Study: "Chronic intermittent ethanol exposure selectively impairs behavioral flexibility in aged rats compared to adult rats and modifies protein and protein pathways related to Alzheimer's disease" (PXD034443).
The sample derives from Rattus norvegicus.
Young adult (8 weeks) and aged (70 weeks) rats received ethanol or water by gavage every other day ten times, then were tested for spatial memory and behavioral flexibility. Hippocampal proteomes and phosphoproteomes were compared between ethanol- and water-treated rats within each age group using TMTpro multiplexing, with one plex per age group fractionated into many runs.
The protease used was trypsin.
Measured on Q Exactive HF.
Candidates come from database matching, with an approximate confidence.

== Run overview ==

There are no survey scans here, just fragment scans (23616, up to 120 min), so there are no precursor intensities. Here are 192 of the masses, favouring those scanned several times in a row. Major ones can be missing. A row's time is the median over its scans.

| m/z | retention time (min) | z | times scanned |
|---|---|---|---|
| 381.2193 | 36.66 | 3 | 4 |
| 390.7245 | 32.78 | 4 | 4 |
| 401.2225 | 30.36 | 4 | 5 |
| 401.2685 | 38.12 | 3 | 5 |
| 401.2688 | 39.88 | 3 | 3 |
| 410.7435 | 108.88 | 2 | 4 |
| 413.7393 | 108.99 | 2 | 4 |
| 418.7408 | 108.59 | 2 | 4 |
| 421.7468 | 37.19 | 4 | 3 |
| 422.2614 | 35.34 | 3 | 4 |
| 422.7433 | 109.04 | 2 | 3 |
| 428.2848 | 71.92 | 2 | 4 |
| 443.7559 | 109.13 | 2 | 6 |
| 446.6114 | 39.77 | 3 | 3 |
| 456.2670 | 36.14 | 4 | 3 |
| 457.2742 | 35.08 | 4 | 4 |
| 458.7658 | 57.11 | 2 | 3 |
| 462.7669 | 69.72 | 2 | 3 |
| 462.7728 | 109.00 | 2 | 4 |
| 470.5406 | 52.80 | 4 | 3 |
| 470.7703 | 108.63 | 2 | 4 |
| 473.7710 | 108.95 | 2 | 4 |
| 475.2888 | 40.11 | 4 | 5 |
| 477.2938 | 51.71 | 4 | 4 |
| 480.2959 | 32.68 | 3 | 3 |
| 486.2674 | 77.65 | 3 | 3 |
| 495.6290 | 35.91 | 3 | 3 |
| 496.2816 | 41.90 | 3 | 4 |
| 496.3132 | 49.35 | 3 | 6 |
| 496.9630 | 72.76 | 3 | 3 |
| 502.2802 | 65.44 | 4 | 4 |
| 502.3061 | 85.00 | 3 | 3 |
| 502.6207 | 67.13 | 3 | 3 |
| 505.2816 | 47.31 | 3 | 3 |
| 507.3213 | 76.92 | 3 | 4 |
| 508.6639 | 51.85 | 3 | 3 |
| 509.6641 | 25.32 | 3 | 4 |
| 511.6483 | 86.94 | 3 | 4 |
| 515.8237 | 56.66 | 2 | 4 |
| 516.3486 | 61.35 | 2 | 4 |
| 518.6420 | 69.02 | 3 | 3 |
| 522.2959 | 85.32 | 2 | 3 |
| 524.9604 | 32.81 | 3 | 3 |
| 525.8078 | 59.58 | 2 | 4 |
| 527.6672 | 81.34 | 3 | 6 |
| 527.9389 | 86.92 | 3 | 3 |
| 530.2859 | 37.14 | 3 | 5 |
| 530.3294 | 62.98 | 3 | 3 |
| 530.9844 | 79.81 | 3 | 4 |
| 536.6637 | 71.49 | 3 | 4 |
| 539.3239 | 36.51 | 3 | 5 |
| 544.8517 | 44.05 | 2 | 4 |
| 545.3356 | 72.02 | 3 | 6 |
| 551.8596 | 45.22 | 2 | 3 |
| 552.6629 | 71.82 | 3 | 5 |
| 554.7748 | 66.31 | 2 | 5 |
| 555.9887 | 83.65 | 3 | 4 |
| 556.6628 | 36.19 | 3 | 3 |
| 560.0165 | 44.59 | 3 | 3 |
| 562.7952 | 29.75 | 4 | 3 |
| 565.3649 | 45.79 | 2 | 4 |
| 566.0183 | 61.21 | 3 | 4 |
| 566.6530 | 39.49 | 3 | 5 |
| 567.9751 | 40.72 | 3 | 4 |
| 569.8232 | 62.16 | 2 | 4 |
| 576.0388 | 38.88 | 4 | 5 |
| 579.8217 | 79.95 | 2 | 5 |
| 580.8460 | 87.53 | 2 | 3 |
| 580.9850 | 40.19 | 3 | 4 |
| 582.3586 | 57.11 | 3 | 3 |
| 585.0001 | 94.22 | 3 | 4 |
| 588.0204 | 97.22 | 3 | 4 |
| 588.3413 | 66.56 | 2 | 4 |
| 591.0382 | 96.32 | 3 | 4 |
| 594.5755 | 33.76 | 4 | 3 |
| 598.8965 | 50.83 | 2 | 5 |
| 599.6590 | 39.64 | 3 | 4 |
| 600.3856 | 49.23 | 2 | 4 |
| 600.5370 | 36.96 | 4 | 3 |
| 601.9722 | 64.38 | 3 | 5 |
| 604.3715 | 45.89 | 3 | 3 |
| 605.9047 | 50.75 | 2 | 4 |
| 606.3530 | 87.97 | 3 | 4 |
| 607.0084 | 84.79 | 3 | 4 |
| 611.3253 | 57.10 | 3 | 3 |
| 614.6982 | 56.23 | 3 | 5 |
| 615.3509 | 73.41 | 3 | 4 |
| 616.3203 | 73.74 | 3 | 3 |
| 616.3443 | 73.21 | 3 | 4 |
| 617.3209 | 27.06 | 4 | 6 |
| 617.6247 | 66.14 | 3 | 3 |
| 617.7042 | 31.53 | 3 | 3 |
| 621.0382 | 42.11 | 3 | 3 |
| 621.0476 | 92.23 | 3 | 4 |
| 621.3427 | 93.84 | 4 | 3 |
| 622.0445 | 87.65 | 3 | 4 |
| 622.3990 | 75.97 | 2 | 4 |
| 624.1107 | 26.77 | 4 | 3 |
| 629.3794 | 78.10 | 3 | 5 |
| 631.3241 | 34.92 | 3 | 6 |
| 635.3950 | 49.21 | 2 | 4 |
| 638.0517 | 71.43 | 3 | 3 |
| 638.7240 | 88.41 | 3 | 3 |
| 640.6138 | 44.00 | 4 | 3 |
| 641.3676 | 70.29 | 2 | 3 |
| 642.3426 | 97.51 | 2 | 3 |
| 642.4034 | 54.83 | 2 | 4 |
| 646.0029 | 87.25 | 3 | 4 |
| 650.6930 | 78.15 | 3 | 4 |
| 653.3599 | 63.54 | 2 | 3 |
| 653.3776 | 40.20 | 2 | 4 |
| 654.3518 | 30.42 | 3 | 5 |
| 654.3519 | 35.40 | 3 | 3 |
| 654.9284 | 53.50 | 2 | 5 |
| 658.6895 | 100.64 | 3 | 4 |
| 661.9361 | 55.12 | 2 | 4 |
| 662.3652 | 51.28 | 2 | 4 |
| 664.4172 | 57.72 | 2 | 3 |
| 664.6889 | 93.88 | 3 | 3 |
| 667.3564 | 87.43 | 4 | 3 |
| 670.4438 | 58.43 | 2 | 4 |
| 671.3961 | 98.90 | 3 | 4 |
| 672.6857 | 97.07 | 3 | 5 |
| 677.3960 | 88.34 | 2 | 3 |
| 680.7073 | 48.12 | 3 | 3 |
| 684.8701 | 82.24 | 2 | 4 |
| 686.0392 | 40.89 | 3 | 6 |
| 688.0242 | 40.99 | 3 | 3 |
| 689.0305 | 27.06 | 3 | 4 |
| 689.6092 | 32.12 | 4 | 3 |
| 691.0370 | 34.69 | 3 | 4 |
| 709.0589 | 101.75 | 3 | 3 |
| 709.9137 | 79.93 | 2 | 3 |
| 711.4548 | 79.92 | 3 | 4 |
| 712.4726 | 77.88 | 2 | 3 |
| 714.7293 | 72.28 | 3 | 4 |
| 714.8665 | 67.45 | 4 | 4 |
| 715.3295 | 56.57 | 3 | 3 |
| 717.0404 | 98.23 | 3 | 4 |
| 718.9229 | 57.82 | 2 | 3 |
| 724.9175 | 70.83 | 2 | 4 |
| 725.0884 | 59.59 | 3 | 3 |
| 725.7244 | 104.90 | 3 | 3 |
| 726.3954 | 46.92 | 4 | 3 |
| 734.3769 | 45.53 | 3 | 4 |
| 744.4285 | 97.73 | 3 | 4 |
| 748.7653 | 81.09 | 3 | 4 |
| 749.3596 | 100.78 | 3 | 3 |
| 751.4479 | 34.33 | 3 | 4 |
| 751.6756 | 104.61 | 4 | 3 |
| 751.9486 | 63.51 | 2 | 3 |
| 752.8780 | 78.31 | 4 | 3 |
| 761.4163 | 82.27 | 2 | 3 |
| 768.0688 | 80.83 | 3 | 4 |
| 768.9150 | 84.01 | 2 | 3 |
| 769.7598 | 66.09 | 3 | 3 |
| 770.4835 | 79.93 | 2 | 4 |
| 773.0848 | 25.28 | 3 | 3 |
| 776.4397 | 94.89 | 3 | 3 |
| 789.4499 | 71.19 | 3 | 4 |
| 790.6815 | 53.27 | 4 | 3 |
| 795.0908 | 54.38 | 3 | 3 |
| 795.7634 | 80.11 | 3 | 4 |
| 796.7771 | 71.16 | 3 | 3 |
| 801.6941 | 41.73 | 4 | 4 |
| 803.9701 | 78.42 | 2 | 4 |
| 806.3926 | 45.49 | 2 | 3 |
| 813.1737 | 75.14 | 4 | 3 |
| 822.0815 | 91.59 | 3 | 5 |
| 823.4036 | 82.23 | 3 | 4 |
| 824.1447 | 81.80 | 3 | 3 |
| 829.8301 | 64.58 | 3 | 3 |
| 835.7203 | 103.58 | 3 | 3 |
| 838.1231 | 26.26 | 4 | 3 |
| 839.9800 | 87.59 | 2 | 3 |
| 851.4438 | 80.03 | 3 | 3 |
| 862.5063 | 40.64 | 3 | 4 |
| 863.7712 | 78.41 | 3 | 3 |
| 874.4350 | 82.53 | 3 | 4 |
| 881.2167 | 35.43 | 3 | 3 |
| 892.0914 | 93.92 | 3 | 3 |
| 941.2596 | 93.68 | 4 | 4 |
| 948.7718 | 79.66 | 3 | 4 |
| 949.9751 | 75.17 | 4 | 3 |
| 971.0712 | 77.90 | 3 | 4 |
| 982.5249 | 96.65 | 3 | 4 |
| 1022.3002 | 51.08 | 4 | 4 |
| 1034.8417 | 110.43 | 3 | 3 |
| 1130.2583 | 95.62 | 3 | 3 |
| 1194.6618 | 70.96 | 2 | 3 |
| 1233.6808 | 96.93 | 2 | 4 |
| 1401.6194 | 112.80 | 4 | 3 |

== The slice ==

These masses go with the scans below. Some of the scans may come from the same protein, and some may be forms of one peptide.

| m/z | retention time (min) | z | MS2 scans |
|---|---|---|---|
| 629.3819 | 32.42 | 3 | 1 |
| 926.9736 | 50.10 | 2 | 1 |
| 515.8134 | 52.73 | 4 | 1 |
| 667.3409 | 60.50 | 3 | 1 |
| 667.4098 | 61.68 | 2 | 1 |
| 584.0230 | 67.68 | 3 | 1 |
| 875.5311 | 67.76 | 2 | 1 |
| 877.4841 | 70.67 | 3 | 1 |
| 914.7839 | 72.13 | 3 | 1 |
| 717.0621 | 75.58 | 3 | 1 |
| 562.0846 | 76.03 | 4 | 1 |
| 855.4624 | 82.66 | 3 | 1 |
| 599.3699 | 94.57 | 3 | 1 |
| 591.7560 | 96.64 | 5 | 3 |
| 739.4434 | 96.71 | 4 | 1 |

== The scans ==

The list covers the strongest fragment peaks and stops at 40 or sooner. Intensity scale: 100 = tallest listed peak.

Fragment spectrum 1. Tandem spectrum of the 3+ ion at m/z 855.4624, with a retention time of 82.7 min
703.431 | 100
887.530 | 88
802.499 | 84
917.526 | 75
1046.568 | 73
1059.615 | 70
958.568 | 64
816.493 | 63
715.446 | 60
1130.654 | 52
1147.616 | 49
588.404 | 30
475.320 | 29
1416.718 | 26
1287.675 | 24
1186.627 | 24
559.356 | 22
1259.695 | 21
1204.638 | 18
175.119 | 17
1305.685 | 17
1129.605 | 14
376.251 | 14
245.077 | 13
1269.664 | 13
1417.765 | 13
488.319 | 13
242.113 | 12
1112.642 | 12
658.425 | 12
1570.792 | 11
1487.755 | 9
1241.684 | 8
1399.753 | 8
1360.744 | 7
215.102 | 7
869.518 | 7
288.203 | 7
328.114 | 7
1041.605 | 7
Possible identities:
* (tmtpro)-AVLDVDETGTEATAATGVATVIR (firm)
Source protein: Serine protease inhibitor A3L (Serpina3l, P05544)
Fragment matches:
  175.12 y1
  288.20 y2
  488.32 y4
  559.36 y5
  658.43 y6
  715.45 y7
  816.49 y8
  887.53 y9
  958.57 y10
  1059.62 y11
  1130.65 y12
  1259.70 y13
  1360.74 y14
  1417.77 y15
  376.25 b1
  475.32 b2
  588.40 b3
  703.43 b4
  802.50 b5
  917.53 b6
  1046.57 b7
  1147.62 b8
  1204.64 b9
  1305.69 b10
  869.52 y9-H2O
  1041.61 y11-H2O
  1112.64 y12-H2O
  1241.68 y13-H2O
  1399.75 y15-H2O
  1129.61 b8-H2O
  1186.63 b9-H2O
  1287.68 b10-H2O
  1416.72 b11-H2O
  1487.76 b12-H2O
  215.10 internal-DV
  245.08 internal-DE

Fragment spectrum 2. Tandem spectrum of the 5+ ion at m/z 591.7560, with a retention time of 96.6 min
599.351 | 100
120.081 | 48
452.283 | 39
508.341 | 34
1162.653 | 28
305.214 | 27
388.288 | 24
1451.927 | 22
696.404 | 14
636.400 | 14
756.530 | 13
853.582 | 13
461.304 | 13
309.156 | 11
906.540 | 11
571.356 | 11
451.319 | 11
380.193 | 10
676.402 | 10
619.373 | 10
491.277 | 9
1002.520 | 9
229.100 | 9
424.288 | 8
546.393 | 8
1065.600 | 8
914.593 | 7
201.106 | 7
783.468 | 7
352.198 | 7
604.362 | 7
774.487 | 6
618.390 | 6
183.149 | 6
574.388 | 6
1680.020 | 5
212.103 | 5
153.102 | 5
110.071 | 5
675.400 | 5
Possible identities:
* (tmtpro)-FFPPILK(tmtpro)PMLPPNAFQGK(tmtpro) (firm)
Source protein: 2,4-dienoyl-CoA reductase [(3E)-enoyl-CoA-producing], mitochondrial (Decr1, Q64591)
Fragment matches:
  451.32 y1
  508.34 y2
  636.40 y3
  783.47 y4
  1065.60 y7
  1162.65 y8
  452.28 b1
  599.35 b2
  696.40 b3
  906.54 b5
  1451.93 b7
  1680.02 b9
  618.39 y3-H2O
  619.37 y3-NH3
  424.29 a1
  571.36 a2
  201.11 internal-PM-CO
  212.10 internal-PN
  229.10 internal-PM
  309.16 internal-PPN
  380.19 internal-PPNA
  546.39 internal-LK(tmtpro)
  756.53 internal-PILK(tmtpro)
  774.49 internal-LK(tmtpro)PM
  853.58 internal-PPILK(tmtpro)
  120.08 F immonium
  305.21 cleaved tag

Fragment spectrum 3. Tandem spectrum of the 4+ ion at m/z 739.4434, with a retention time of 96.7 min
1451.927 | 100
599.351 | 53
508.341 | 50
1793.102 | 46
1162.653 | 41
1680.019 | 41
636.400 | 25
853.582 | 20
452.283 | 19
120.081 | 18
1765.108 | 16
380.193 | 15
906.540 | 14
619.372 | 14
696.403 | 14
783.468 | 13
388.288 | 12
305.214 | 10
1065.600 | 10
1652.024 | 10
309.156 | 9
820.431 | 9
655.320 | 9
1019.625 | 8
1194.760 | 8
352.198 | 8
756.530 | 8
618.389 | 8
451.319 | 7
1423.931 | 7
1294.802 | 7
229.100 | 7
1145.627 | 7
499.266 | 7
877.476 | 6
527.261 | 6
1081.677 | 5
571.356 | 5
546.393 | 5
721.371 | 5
The same neutral mass as scan 2, in a different charge state and at about the same time. Recurring here: that scan's b7, b9, y1, y2, y3, y4, y7 and y8.
Possible identities:
* (tmtpro)-FFPPILK(tmtpro)PMLPPNAFQGK(tmtpro) (firm)
Source protein: 2,4-dienoyl-CoA reductase [(3E)-enoyl-CoA-producing], mitochondrial (Decr1, Q64591)
Fragment matches:
  451.32 y1
  508.34 y2
  636.40 y3
  783.47 y4
  1065.60 y7
  1162.65 y8
  452.28 b1
  599.35 b2
  696.40 b3
  906.54 b5
  1019.63 b6
  1451.93 b7
  1680.02 b9
  1793.10 b10
  618.39 y3-H2O
  619.37 y3-NH3
  1145.63 y8-NH3
  571.36 a2
  1423.93 a7
  1652.02 a9
  1765.11 a10
  229.10 internal-PM
  309.16 internal-PPN
  380.19 internal-PPNA
  527.26 internal-PPNAF
  546.39 internal-LK(tmtpro)
  655.32 internal-PPNAFQ
  756.53 internal-PILK(tmtpro)
  853.58 internal-PPILK(tmtpro)
  120.08 F immonium
  305.21 cleaved tag

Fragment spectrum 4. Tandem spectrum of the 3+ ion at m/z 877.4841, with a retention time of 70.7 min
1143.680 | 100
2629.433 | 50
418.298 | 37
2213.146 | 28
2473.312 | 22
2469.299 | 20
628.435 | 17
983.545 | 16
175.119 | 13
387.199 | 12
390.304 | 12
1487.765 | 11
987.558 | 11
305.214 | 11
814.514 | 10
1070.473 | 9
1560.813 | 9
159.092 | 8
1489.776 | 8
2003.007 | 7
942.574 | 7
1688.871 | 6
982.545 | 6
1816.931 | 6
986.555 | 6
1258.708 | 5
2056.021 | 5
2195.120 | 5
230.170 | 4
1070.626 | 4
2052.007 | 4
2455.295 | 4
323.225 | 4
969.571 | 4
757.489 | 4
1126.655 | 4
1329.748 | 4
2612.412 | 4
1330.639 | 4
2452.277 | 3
Possible identities:
* (tmtpro)-LPLWQQAC(cam)ADPNK(tmtpro)IPDR (firm)
Source protein: BAR/IMD domain-containing adapter protein 2 (Baiap2, Q6GMN2)
Fragment matches:
  175.12 y1
  387.20 y3
  1143.68 y7
  1258.71 y8
  1329.75 y9
  1489.78 y10
  1560.81 y11
  1688.87 y12
  1816.93 y13
  2003.01 y14
  2213.15 y16
  418.30 b1
  628.44 b3
  814.51 b4
  942.57 b5
  1070.63 b6
  1487.77 b10
  1126.66 y7-NH3
  2195.12 y16-H2O
  390.30 a1
  757.49 internal-PNK(tmtpro)I
  969.57 internal-PNK(tmtpro)IPD
  159.09 W immonium
  305.21 cleaved tag

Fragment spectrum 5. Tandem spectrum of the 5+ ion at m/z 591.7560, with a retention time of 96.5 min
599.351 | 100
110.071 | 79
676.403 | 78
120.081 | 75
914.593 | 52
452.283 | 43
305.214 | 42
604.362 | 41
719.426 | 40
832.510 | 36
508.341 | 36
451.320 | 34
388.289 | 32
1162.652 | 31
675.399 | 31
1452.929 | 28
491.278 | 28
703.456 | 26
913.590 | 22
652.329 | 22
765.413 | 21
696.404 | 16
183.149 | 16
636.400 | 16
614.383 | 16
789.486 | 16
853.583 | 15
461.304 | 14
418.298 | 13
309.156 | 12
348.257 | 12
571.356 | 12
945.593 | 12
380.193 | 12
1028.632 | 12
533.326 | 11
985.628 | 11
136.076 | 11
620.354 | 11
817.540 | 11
The same precursor as scan 2 and at about the same time. Recurring here: scan 2's b1, b2, b3, y1, y2, y3 and y8.
Possible identities:
* (tmtpro)-FFPPILK(tmtpro)PMLPPNAFQGK(tmtpro) (good)
Source protein: 2,4-dienoyl-CoA reductase [(3E)-enoyl-CoA-producing], mitochondrial (Decr1, Q64591)
Fragment matches:
  451.32 y1
  508.34 y2
  636.40 y3
  1162.65 y8
  452.28 b1
  599.35 b2
  696.40 b3
  571.36 a2
  309.16 internal-PPN
  380.19 internal-PPNA
  853.58 internal-PPILK(tmtpro)
  120.08 F immonium
  305.21 cleaved tag

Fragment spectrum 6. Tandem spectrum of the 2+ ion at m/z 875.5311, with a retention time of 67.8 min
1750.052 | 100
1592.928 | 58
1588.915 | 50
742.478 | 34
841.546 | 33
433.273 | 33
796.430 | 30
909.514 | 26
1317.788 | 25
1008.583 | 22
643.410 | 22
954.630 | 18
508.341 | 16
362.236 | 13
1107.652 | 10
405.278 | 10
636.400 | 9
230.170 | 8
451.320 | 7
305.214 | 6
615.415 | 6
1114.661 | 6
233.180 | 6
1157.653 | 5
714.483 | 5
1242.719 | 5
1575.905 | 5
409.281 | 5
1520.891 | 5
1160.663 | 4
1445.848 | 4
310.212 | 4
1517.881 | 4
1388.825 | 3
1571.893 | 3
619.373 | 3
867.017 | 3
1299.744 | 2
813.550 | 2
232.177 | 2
Possible identities:
* (tmtpro)-GAPLVVIC(cam)QGK(tmtpro) (firm)
Source protein: Dihydropyrimidinase-related protein 3 (Dpysl3, Q62952)
Fragment matches:
  451.32 y1
  508.34 y2
  636.40 y3
  796.43 y4
  909.51 y5
  1008.58 y6
  1107.65 y7
  1317.79 y9
  1388.83 y10
  362.24 b1
  433.27 b2
  643.41 b4
  742.48 b5
  841.55 b6
  954.63 b7
  1114.66 b8
  1242.72 b9
  1299.74 b10
  619.37 y3-NH3
  405.28 a2
  615.42 a4
  714.48 a5
  813.55 a6
  867.02 precursor-NH3²⁺
  1750.05 precursor
  310.21 internal-PLV
  409.28 internal-PLVV
  305.21 cleaved tag

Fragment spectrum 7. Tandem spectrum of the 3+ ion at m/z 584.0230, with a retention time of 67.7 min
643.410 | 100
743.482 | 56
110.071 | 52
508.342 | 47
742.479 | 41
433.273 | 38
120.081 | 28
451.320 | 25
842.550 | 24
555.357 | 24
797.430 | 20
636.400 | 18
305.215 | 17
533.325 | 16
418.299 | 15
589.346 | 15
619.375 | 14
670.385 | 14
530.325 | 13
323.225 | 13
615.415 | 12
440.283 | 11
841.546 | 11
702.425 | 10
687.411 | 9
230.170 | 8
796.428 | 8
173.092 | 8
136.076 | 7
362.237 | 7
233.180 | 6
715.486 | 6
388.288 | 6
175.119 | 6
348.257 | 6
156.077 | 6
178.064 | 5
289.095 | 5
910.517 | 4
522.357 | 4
Same neutral mass as scan 6, in a different charge state and at about the same time. The peaks in common include scan 6's b2, b4, b5, b6, y1, y2, y3 and y4.
Possible identities:
* (tmtpro)-GAPLVVIC(cam)QGK(tmtpro) (firm)
Source protein: Dihydropyrimidinase-related protein 3 (Dpysl3, Q62952)
Fragment matches:
  451.32 y1
  508.34 y2
  636.40 y3
  796.43 y4
  362.24 b1
  433.27 b2
  530.33 b3
  643.41 b4
  742.48 b5
  841.55 b6
  619.38 y3-NH3
  615.42 a4
  289.10 internal-C(cam)Q
  305.22 cleaved tag

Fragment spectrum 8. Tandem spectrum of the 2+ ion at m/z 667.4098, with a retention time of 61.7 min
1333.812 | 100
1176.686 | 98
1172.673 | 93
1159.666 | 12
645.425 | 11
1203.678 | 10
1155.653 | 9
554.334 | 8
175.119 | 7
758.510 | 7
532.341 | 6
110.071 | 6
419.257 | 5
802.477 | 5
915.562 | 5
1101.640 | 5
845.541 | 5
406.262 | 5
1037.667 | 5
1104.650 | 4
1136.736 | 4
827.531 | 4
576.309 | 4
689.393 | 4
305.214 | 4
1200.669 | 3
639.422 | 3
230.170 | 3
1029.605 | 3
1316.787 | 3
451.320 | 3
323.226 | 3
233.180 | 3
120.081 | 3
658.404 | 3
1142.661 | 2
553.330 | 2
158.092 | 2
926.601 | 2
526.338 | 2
Possible identities:
* (tmtpro)-NLLISVQSR (firm)
Source protein: Dystonin (Dst, A0A8I5ZQD4)
Fragment matches:
  175.12 y1
  576.31 y5
  689.39 y6
  802.48 y7
  915.56 y8
  419.26 b1
  532.34 b2
  645.43 b3
  758.51 b4
  845.54 b5
  158.09 y1-NH3
  827.53 b5-H2O
  926.60 b6-H2O
  658.40 precursor-H2O²⁺
  1333.81 precursor
  305.21 cleaved tag

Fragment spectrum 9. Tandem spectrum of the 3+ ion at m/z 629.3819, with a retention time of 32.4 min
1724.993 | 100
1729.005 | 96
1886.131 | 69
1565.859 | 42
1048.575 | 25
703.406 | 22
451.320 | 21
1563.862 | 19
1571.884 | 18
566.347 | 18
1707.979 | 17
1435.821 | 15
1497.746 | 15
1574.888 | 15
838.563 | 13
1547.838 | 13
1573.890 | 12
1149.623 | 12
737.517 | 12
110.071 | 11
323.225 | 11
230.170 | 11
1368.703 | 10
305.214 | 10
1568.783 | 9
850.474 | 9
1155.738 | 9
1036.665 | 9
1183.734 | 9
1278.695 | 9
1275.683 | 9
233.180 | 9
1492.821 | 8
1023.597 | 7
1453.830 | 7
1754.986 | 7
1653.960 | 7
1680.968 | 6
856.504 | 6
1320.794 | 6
Possible identities:
* (tmtpro)-K(tmtpro)TPTFHDK(tmtpro) (firm)
Source protein: Cytochrome c oxidase subunit 7B, mitochondrial (Cox7b, P80431)
Fragment matches:
  451.32 y1
  566.35 y2
  703.41 y3
  850.47 y4
  1048.58 y6
  1149.62 y7
  737.52 b1
  838.56 b2
  1036.67 b4
  1183.73 b5
  1320.79 b6
  1435.82 b7
  1155.74 a5
  1886.13 precursor
  110.07 H immonium
  305.21 cleaved tag

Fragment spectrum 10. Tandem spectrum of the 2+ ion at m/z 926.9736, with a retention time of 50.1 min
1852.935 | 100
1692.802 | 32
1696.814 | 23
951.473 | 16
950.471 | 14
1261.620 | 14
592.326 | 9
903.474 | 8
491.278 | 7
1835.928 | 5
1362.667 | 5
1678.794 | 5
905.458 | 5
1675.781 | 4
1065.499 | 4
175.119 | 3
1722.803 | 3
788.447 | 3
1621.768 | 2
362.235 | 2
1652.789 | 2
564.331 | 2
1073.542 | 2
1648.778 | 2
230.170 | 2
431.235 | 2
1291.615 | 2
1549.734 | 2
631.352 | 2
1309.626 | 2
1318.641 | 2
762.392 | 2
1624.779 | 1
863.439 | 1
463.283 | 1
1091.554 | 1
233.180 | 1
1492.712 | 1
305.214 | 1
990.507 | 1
Possible identities:
* (tmtpro)-GETPVN(deam)STMSIGQAR (firm)
Source protein: Guanine nucleotide-binding protein subunit gamma (Gng3, A6HZV1)
Fragment matches:
  175.12 y1
  431.24 y4
  631.35 y6
  762.39 y7
  863.44 y8
  950.47 y9
  1065.50 y10
  1261.62 y12
  1362.67 y13
  362.24 b1
  491.28 b2
  592.33 b3
  788.45 b5
  903.47 b6
  990.51 b7
  1091.55 b8
  1309.63 b10
  1073.54 b8-H2O
  1291.62 b10-H2O
  463.28 a2
  564.33 a3
  1852.94 precursor
  305.21 cleaved tag
  951.47 y9 13C

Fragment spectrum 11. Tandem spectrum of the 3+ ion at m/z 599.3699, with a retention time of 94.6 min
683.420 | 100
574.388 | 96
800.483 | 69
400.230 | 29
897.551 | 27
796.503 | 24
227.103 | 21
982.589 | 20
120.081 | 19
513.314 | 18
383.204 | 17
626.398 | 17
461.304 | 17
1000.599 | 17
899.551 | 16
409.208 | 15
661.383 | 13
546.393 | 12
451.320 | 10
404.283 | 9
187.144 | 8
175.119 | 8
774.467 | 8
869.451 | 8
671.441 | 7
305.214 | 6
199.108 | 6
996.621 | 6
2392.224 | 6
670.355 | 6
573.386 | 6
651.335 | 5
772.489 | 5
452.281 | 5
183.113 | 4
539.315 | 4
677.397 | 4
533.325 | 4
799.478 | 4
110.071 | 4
Possible identities:
* (tmtpro)-VGLPEVTLGILPGAR (firm)
Source protein: Peroxisomal bifunctional enzyme (Ehhadh, P07896)
Fragment matches:
  175.12 y1
  400.23 y4
  513.31 y5
  626.40 y6
  683.42 y7
  796.50 y8
  897.55 y9
  996.62 y10
  404.28 b1
  461.30 b2
  574.39 b3
  671.44 b4
  800.48 b5
  899.55 b6
  1000.60 b7
  383.20 y4-NH3
  982.59 b7-H2O
  546.39 a3
  772.49 a5
  199.11 internal-PE-CO
  227.10 internal-PE
  305.21 cleaved tag

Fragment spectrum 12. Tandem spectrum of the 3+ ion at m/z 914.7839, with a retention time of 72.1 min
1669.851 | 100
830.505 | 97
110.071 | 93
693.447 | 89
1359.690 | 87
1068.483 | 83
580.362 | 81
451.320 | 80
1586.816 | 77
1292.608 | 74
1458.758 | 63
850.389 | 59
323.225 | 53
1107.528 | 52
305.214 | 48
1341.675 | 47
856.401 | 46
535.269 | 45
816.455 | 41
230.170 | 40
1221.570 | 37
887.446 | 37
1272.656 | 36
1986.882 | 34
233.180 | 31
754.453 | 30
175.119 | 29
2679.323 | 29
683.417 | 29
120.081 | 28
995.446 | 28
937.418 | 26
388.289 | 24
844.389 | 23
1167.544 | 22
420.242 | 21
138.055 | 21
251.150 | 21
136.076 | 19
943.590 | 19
Possible identities:
* (tmtpro)-DDWESGLNAM(ox)EC(cam)ALHLEK(tmtpro) (firm)
Source protein: Ferritin (Fth1-ps5, A0A8I5ZU81)
Fragment matches:
  451.32 y1
  580.36 y2
  693.45 y3
  830.51 y4
  943.59 y5
  420.24 b1
  535.27 b2
  850.39 b4
  937.42 b5
  1107.53 b7
  1221.57 b8
  1292.61 b9
  251.15 internal-LH
  110.07 H immonium
  305.21 cleaved tag

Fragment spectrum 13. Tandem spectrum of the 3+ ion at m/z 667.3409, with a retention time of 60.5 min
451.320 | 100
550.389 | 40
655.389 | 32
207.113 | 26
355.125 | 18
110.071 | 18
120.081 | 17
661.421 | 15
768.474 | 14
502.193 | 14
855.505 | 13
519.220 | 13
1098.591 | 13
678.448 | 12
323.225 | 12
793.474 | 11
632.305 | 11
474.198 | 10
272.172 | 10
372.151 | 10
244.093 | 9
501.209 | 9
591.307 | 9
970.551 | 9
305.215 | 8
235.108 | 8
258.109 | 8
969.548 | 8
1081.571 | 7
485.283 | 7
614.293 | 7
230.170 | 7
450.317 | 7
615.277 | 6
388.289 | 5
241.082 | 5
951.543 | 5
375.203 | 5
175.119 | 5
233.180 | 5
Possible identities:
* QENFILGSC(cam)GTDQVK(tmtpro) (firm)
Source protein: Protein rogdi homolog (Rogdi, Q4V7D2)
Fragment matches:
  451.32 y1
  550.39 y2
  678.45 y3
  793.47 y4
  951.54 y6
  258.11 b2
  372.15 b3
  519.22 b4
  632.31 b5
  661.42 y3-NH3
  241.08 b2-NH3
  355.13 b3-NH3
  501.21 b4-H2O
  502.19 b4-NH3
  614.29 b5-H2O
  615.28 b5-NH3
  244.09 internal-EN
  375.20 internal-NFI
  120.08 F immonium
  305.22 cleaved tag

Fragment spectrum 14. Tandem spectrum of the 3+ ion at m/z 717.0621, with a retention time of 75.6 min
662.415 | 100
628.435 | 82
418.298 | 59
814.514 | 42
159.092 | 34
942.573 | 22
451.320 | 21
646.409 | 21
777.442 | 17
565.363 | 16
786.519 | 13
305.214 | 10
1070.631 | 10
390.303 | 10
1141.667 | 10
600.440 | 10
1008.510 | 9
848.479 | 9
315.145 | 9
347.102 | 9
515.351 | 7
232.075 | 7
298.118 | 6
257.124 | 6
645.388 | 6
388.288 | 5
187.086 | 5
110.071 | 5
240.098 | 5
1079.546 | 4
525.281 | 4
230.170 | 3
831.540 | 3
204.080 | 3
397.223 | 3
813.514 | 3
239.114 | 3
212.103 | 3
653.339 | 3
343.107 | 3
Compared with scan 4, the neutral mass is about 481.27 Da lighter. Shared peaks include scan 4's b1, b3, b4, b5 and b6. Shifted by that mass: that scan's y7 to 662.42 (y3 here), y8 to 777.44 (y4 here), y9 to 848.48 (y5 here), y10 to 1008.51 (y6 here), y11 to 1079.55 (y7 here).
Possible identities:
* (tmtpro)-LPLWQQAC(cam)ADPNK(tmtpro) (firm)
Source protein: BAR/IMD domain-containing adapter protein 2 (Baiap2, Q6GMN2)
Fragment matches:
  451.32 y1
  565.36 y2
  662.42 y3
  777.44 y4
  848.48 y5
  1008.51 y6
  1079.55 y7
  418.30 b1
  515.35 b2
  628.44 b3
  814.51 b4
  942.57 b5
  1070.63 b6
  1141.67 b7
  645.39 y3-NH3
  390.30 a1
  600.44 a3
  786.52 a4
  204.08 internal-AC(cam)-CO
  212.10 internal-PN
  232.08 internal-AC(cam)
  257.12 internal-QQ
  315.15 internal-WQ
  347.10 internal-C(cam)AD
  397.22 internal-PLW
  525.28 internal-PLWQ
  653.34 internal-PLWQQ
  159.09 W immonium
  305.21 cleaved tag

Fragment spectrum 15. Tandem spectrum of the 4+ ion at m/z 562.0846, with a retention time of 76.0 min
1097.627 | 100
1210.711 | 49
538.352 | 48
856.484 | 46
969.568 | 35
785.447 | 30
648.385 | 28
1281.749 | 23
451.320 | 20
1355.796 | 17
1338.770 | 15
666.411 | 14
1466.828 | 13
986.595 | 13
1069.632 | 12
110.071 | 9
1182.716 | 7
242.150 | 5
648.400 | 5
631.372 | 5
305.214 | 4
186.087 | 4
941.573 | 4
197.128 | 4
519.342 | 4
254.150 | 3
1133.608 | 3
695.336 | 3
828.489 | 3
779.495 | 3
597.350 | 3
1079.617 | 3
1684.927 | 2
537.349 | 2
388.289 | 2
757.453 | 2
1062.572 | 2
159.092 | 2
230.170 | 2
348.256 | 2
Possible identities:
* (tmtpro)-TLEHALQLAGQLQSK(tmtpro) (firm)
Source protein: Dystonin (Dst, A0A8I5ZQD4)
Fragment matches:
  451.32 y1
  538.35 y2
  666.41 y3
  779.50 y4
  519.34 b2
  648.39 b3
  785.45 b4
  856.48 b5
  969.57 b6
  1097.63 b7
  1210.71 b8
  1281.75 b9
  1338.77 b10
  1466.83 b11
  648.40 y3-H2O
  1079.62 b7-H2O
  597.35 b8-NH3²⁺
  757.45 a4
  828.49 a5
  941.57 a6
  1069.63 a7
  1182.72 a8
  186.09 internal-GQ
  242.15 internal-LQ
  110.07 H immonium
  305.21 cleaved tag

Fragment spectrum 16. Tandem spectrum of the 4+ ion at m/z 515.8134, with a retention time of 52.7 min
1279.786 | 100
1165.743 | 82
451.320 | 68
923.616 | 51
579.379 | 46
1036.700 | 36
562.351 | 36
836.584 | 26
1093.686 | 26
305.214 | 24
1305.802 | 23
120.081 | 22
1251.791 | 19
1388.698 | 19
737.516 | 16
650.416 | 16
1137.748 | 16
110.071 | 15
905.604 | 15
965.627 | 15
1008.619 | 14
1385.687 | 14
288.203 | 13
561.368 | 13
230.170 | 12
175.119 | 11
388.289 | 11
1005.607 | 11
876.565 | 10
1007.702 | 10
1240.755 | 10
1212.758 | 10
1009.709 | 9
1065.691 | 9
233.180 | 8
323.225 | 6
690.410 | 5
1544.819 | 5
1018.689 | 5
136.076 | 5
Possible identities:
* (tmtpro)-K(tmtpro)VSLENMAQK(tmtpro) (firm)
Source protein: Dystonin (Dst, A0A8I5ZQD4)
Fragment matches:
  451.32 y1
  579.38 y2
  650.42 y3
  737.52 b1
  836.58 b2
  923.62 b3
  1036.70 b4
  1165.74 b5
  1279.79 b6
  561.37 y2-H2O
  562.35 y2-NH3
  905.60 b3-H2O
  1018.69 b4-H2O
  1137.75 a5
  1251.79 a6
  305.21 cleaved tag

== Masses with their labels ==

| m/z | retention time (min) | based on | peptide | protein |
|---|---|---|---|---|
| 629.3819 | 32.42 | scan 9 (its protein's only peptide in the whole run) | (tmtpro)-K(tmtpro)TPTFHDK(tmtpro) | Cox7b (rests on one peptide) |
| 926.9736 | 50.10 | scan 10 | (tmtpro)-GETPVN(deam)STMSIGQAR | Gng3 |
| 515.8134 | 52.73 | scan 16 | (tmtpro)-K(tmtpro)VSLENMAQK(tmtpro) | Dst |
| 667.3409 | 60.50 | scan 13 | QENFILGSC(cam)GTDQVK(tmtpro) | Rogdi |
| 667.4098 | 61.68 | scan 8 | (tmtpro)-NLLISVQSR | Dst |
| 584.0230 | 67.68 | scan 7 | (tmtpro)-GAPLVVIC(cam)QGK(tmtpro) | Dpysl3 |
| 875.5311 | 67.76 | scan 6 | (tmtpro)-GAPLVVIC(cam)QGK(tmtpro) | Dpysl3 |
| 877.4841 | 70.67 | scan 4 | (tmtpro)-LPLWQQAC(cam)ADPNK(tmtpro)IPDR | Baiap2 |
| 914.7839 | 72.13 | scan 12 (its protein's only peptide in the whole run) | (tmtpro)-DDWESGLNAM(ox)EC(cam)ALHLEK(tmtpro) | Fth1-ps5 (rests on one peptide) |
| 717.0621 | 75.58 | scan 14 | (tmtpro)-LPLWQQAC(cam)ADPNK(tmtpro) | Baiap2 |
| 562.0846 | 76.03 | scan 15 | (tmtpro)-TLEHALQLAGQLQSK(tmtpro) | Dst |
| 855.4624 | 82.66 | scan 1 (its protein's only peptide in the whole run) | (tmtpro)-AVLDVDETGTEATAATGVATVIR | Serpina3l (rests on one peptide) |
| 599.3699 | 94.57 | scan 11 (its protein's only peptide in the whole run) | (tmtpro)-VGLPEVTLGILPGAR | Ehhadh (rests on one peptide) |
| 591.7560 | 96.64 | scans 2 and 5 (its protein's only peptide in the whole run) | (tmtpro)-FFPPILK(tmtpro)PMLPPNAFQGK(tmtpro) | Decr1 (rests on one peptide) |
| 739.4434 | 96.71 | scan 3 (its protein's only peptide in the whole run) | (tmtpro)-FFPPILK(tmtpro)PMLPPNAFQGK(tmtpro) | Decr1 (rests on one peptide) |

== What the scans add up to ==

- Scans 4 and 14: 2 peptides of BAR/IMD domain-containing adapter protein 2 (Baiap2, Q6GMN2). These scans cover residues 223-239 of its 535 residues.
- Scans 8, 15 and 16: 3 peptides of Dystonin (Dst, A0A8I5ZQD4). These scans cover residues 5147-5156, 5806-5820 and 6769-6777 of its 7701 residues.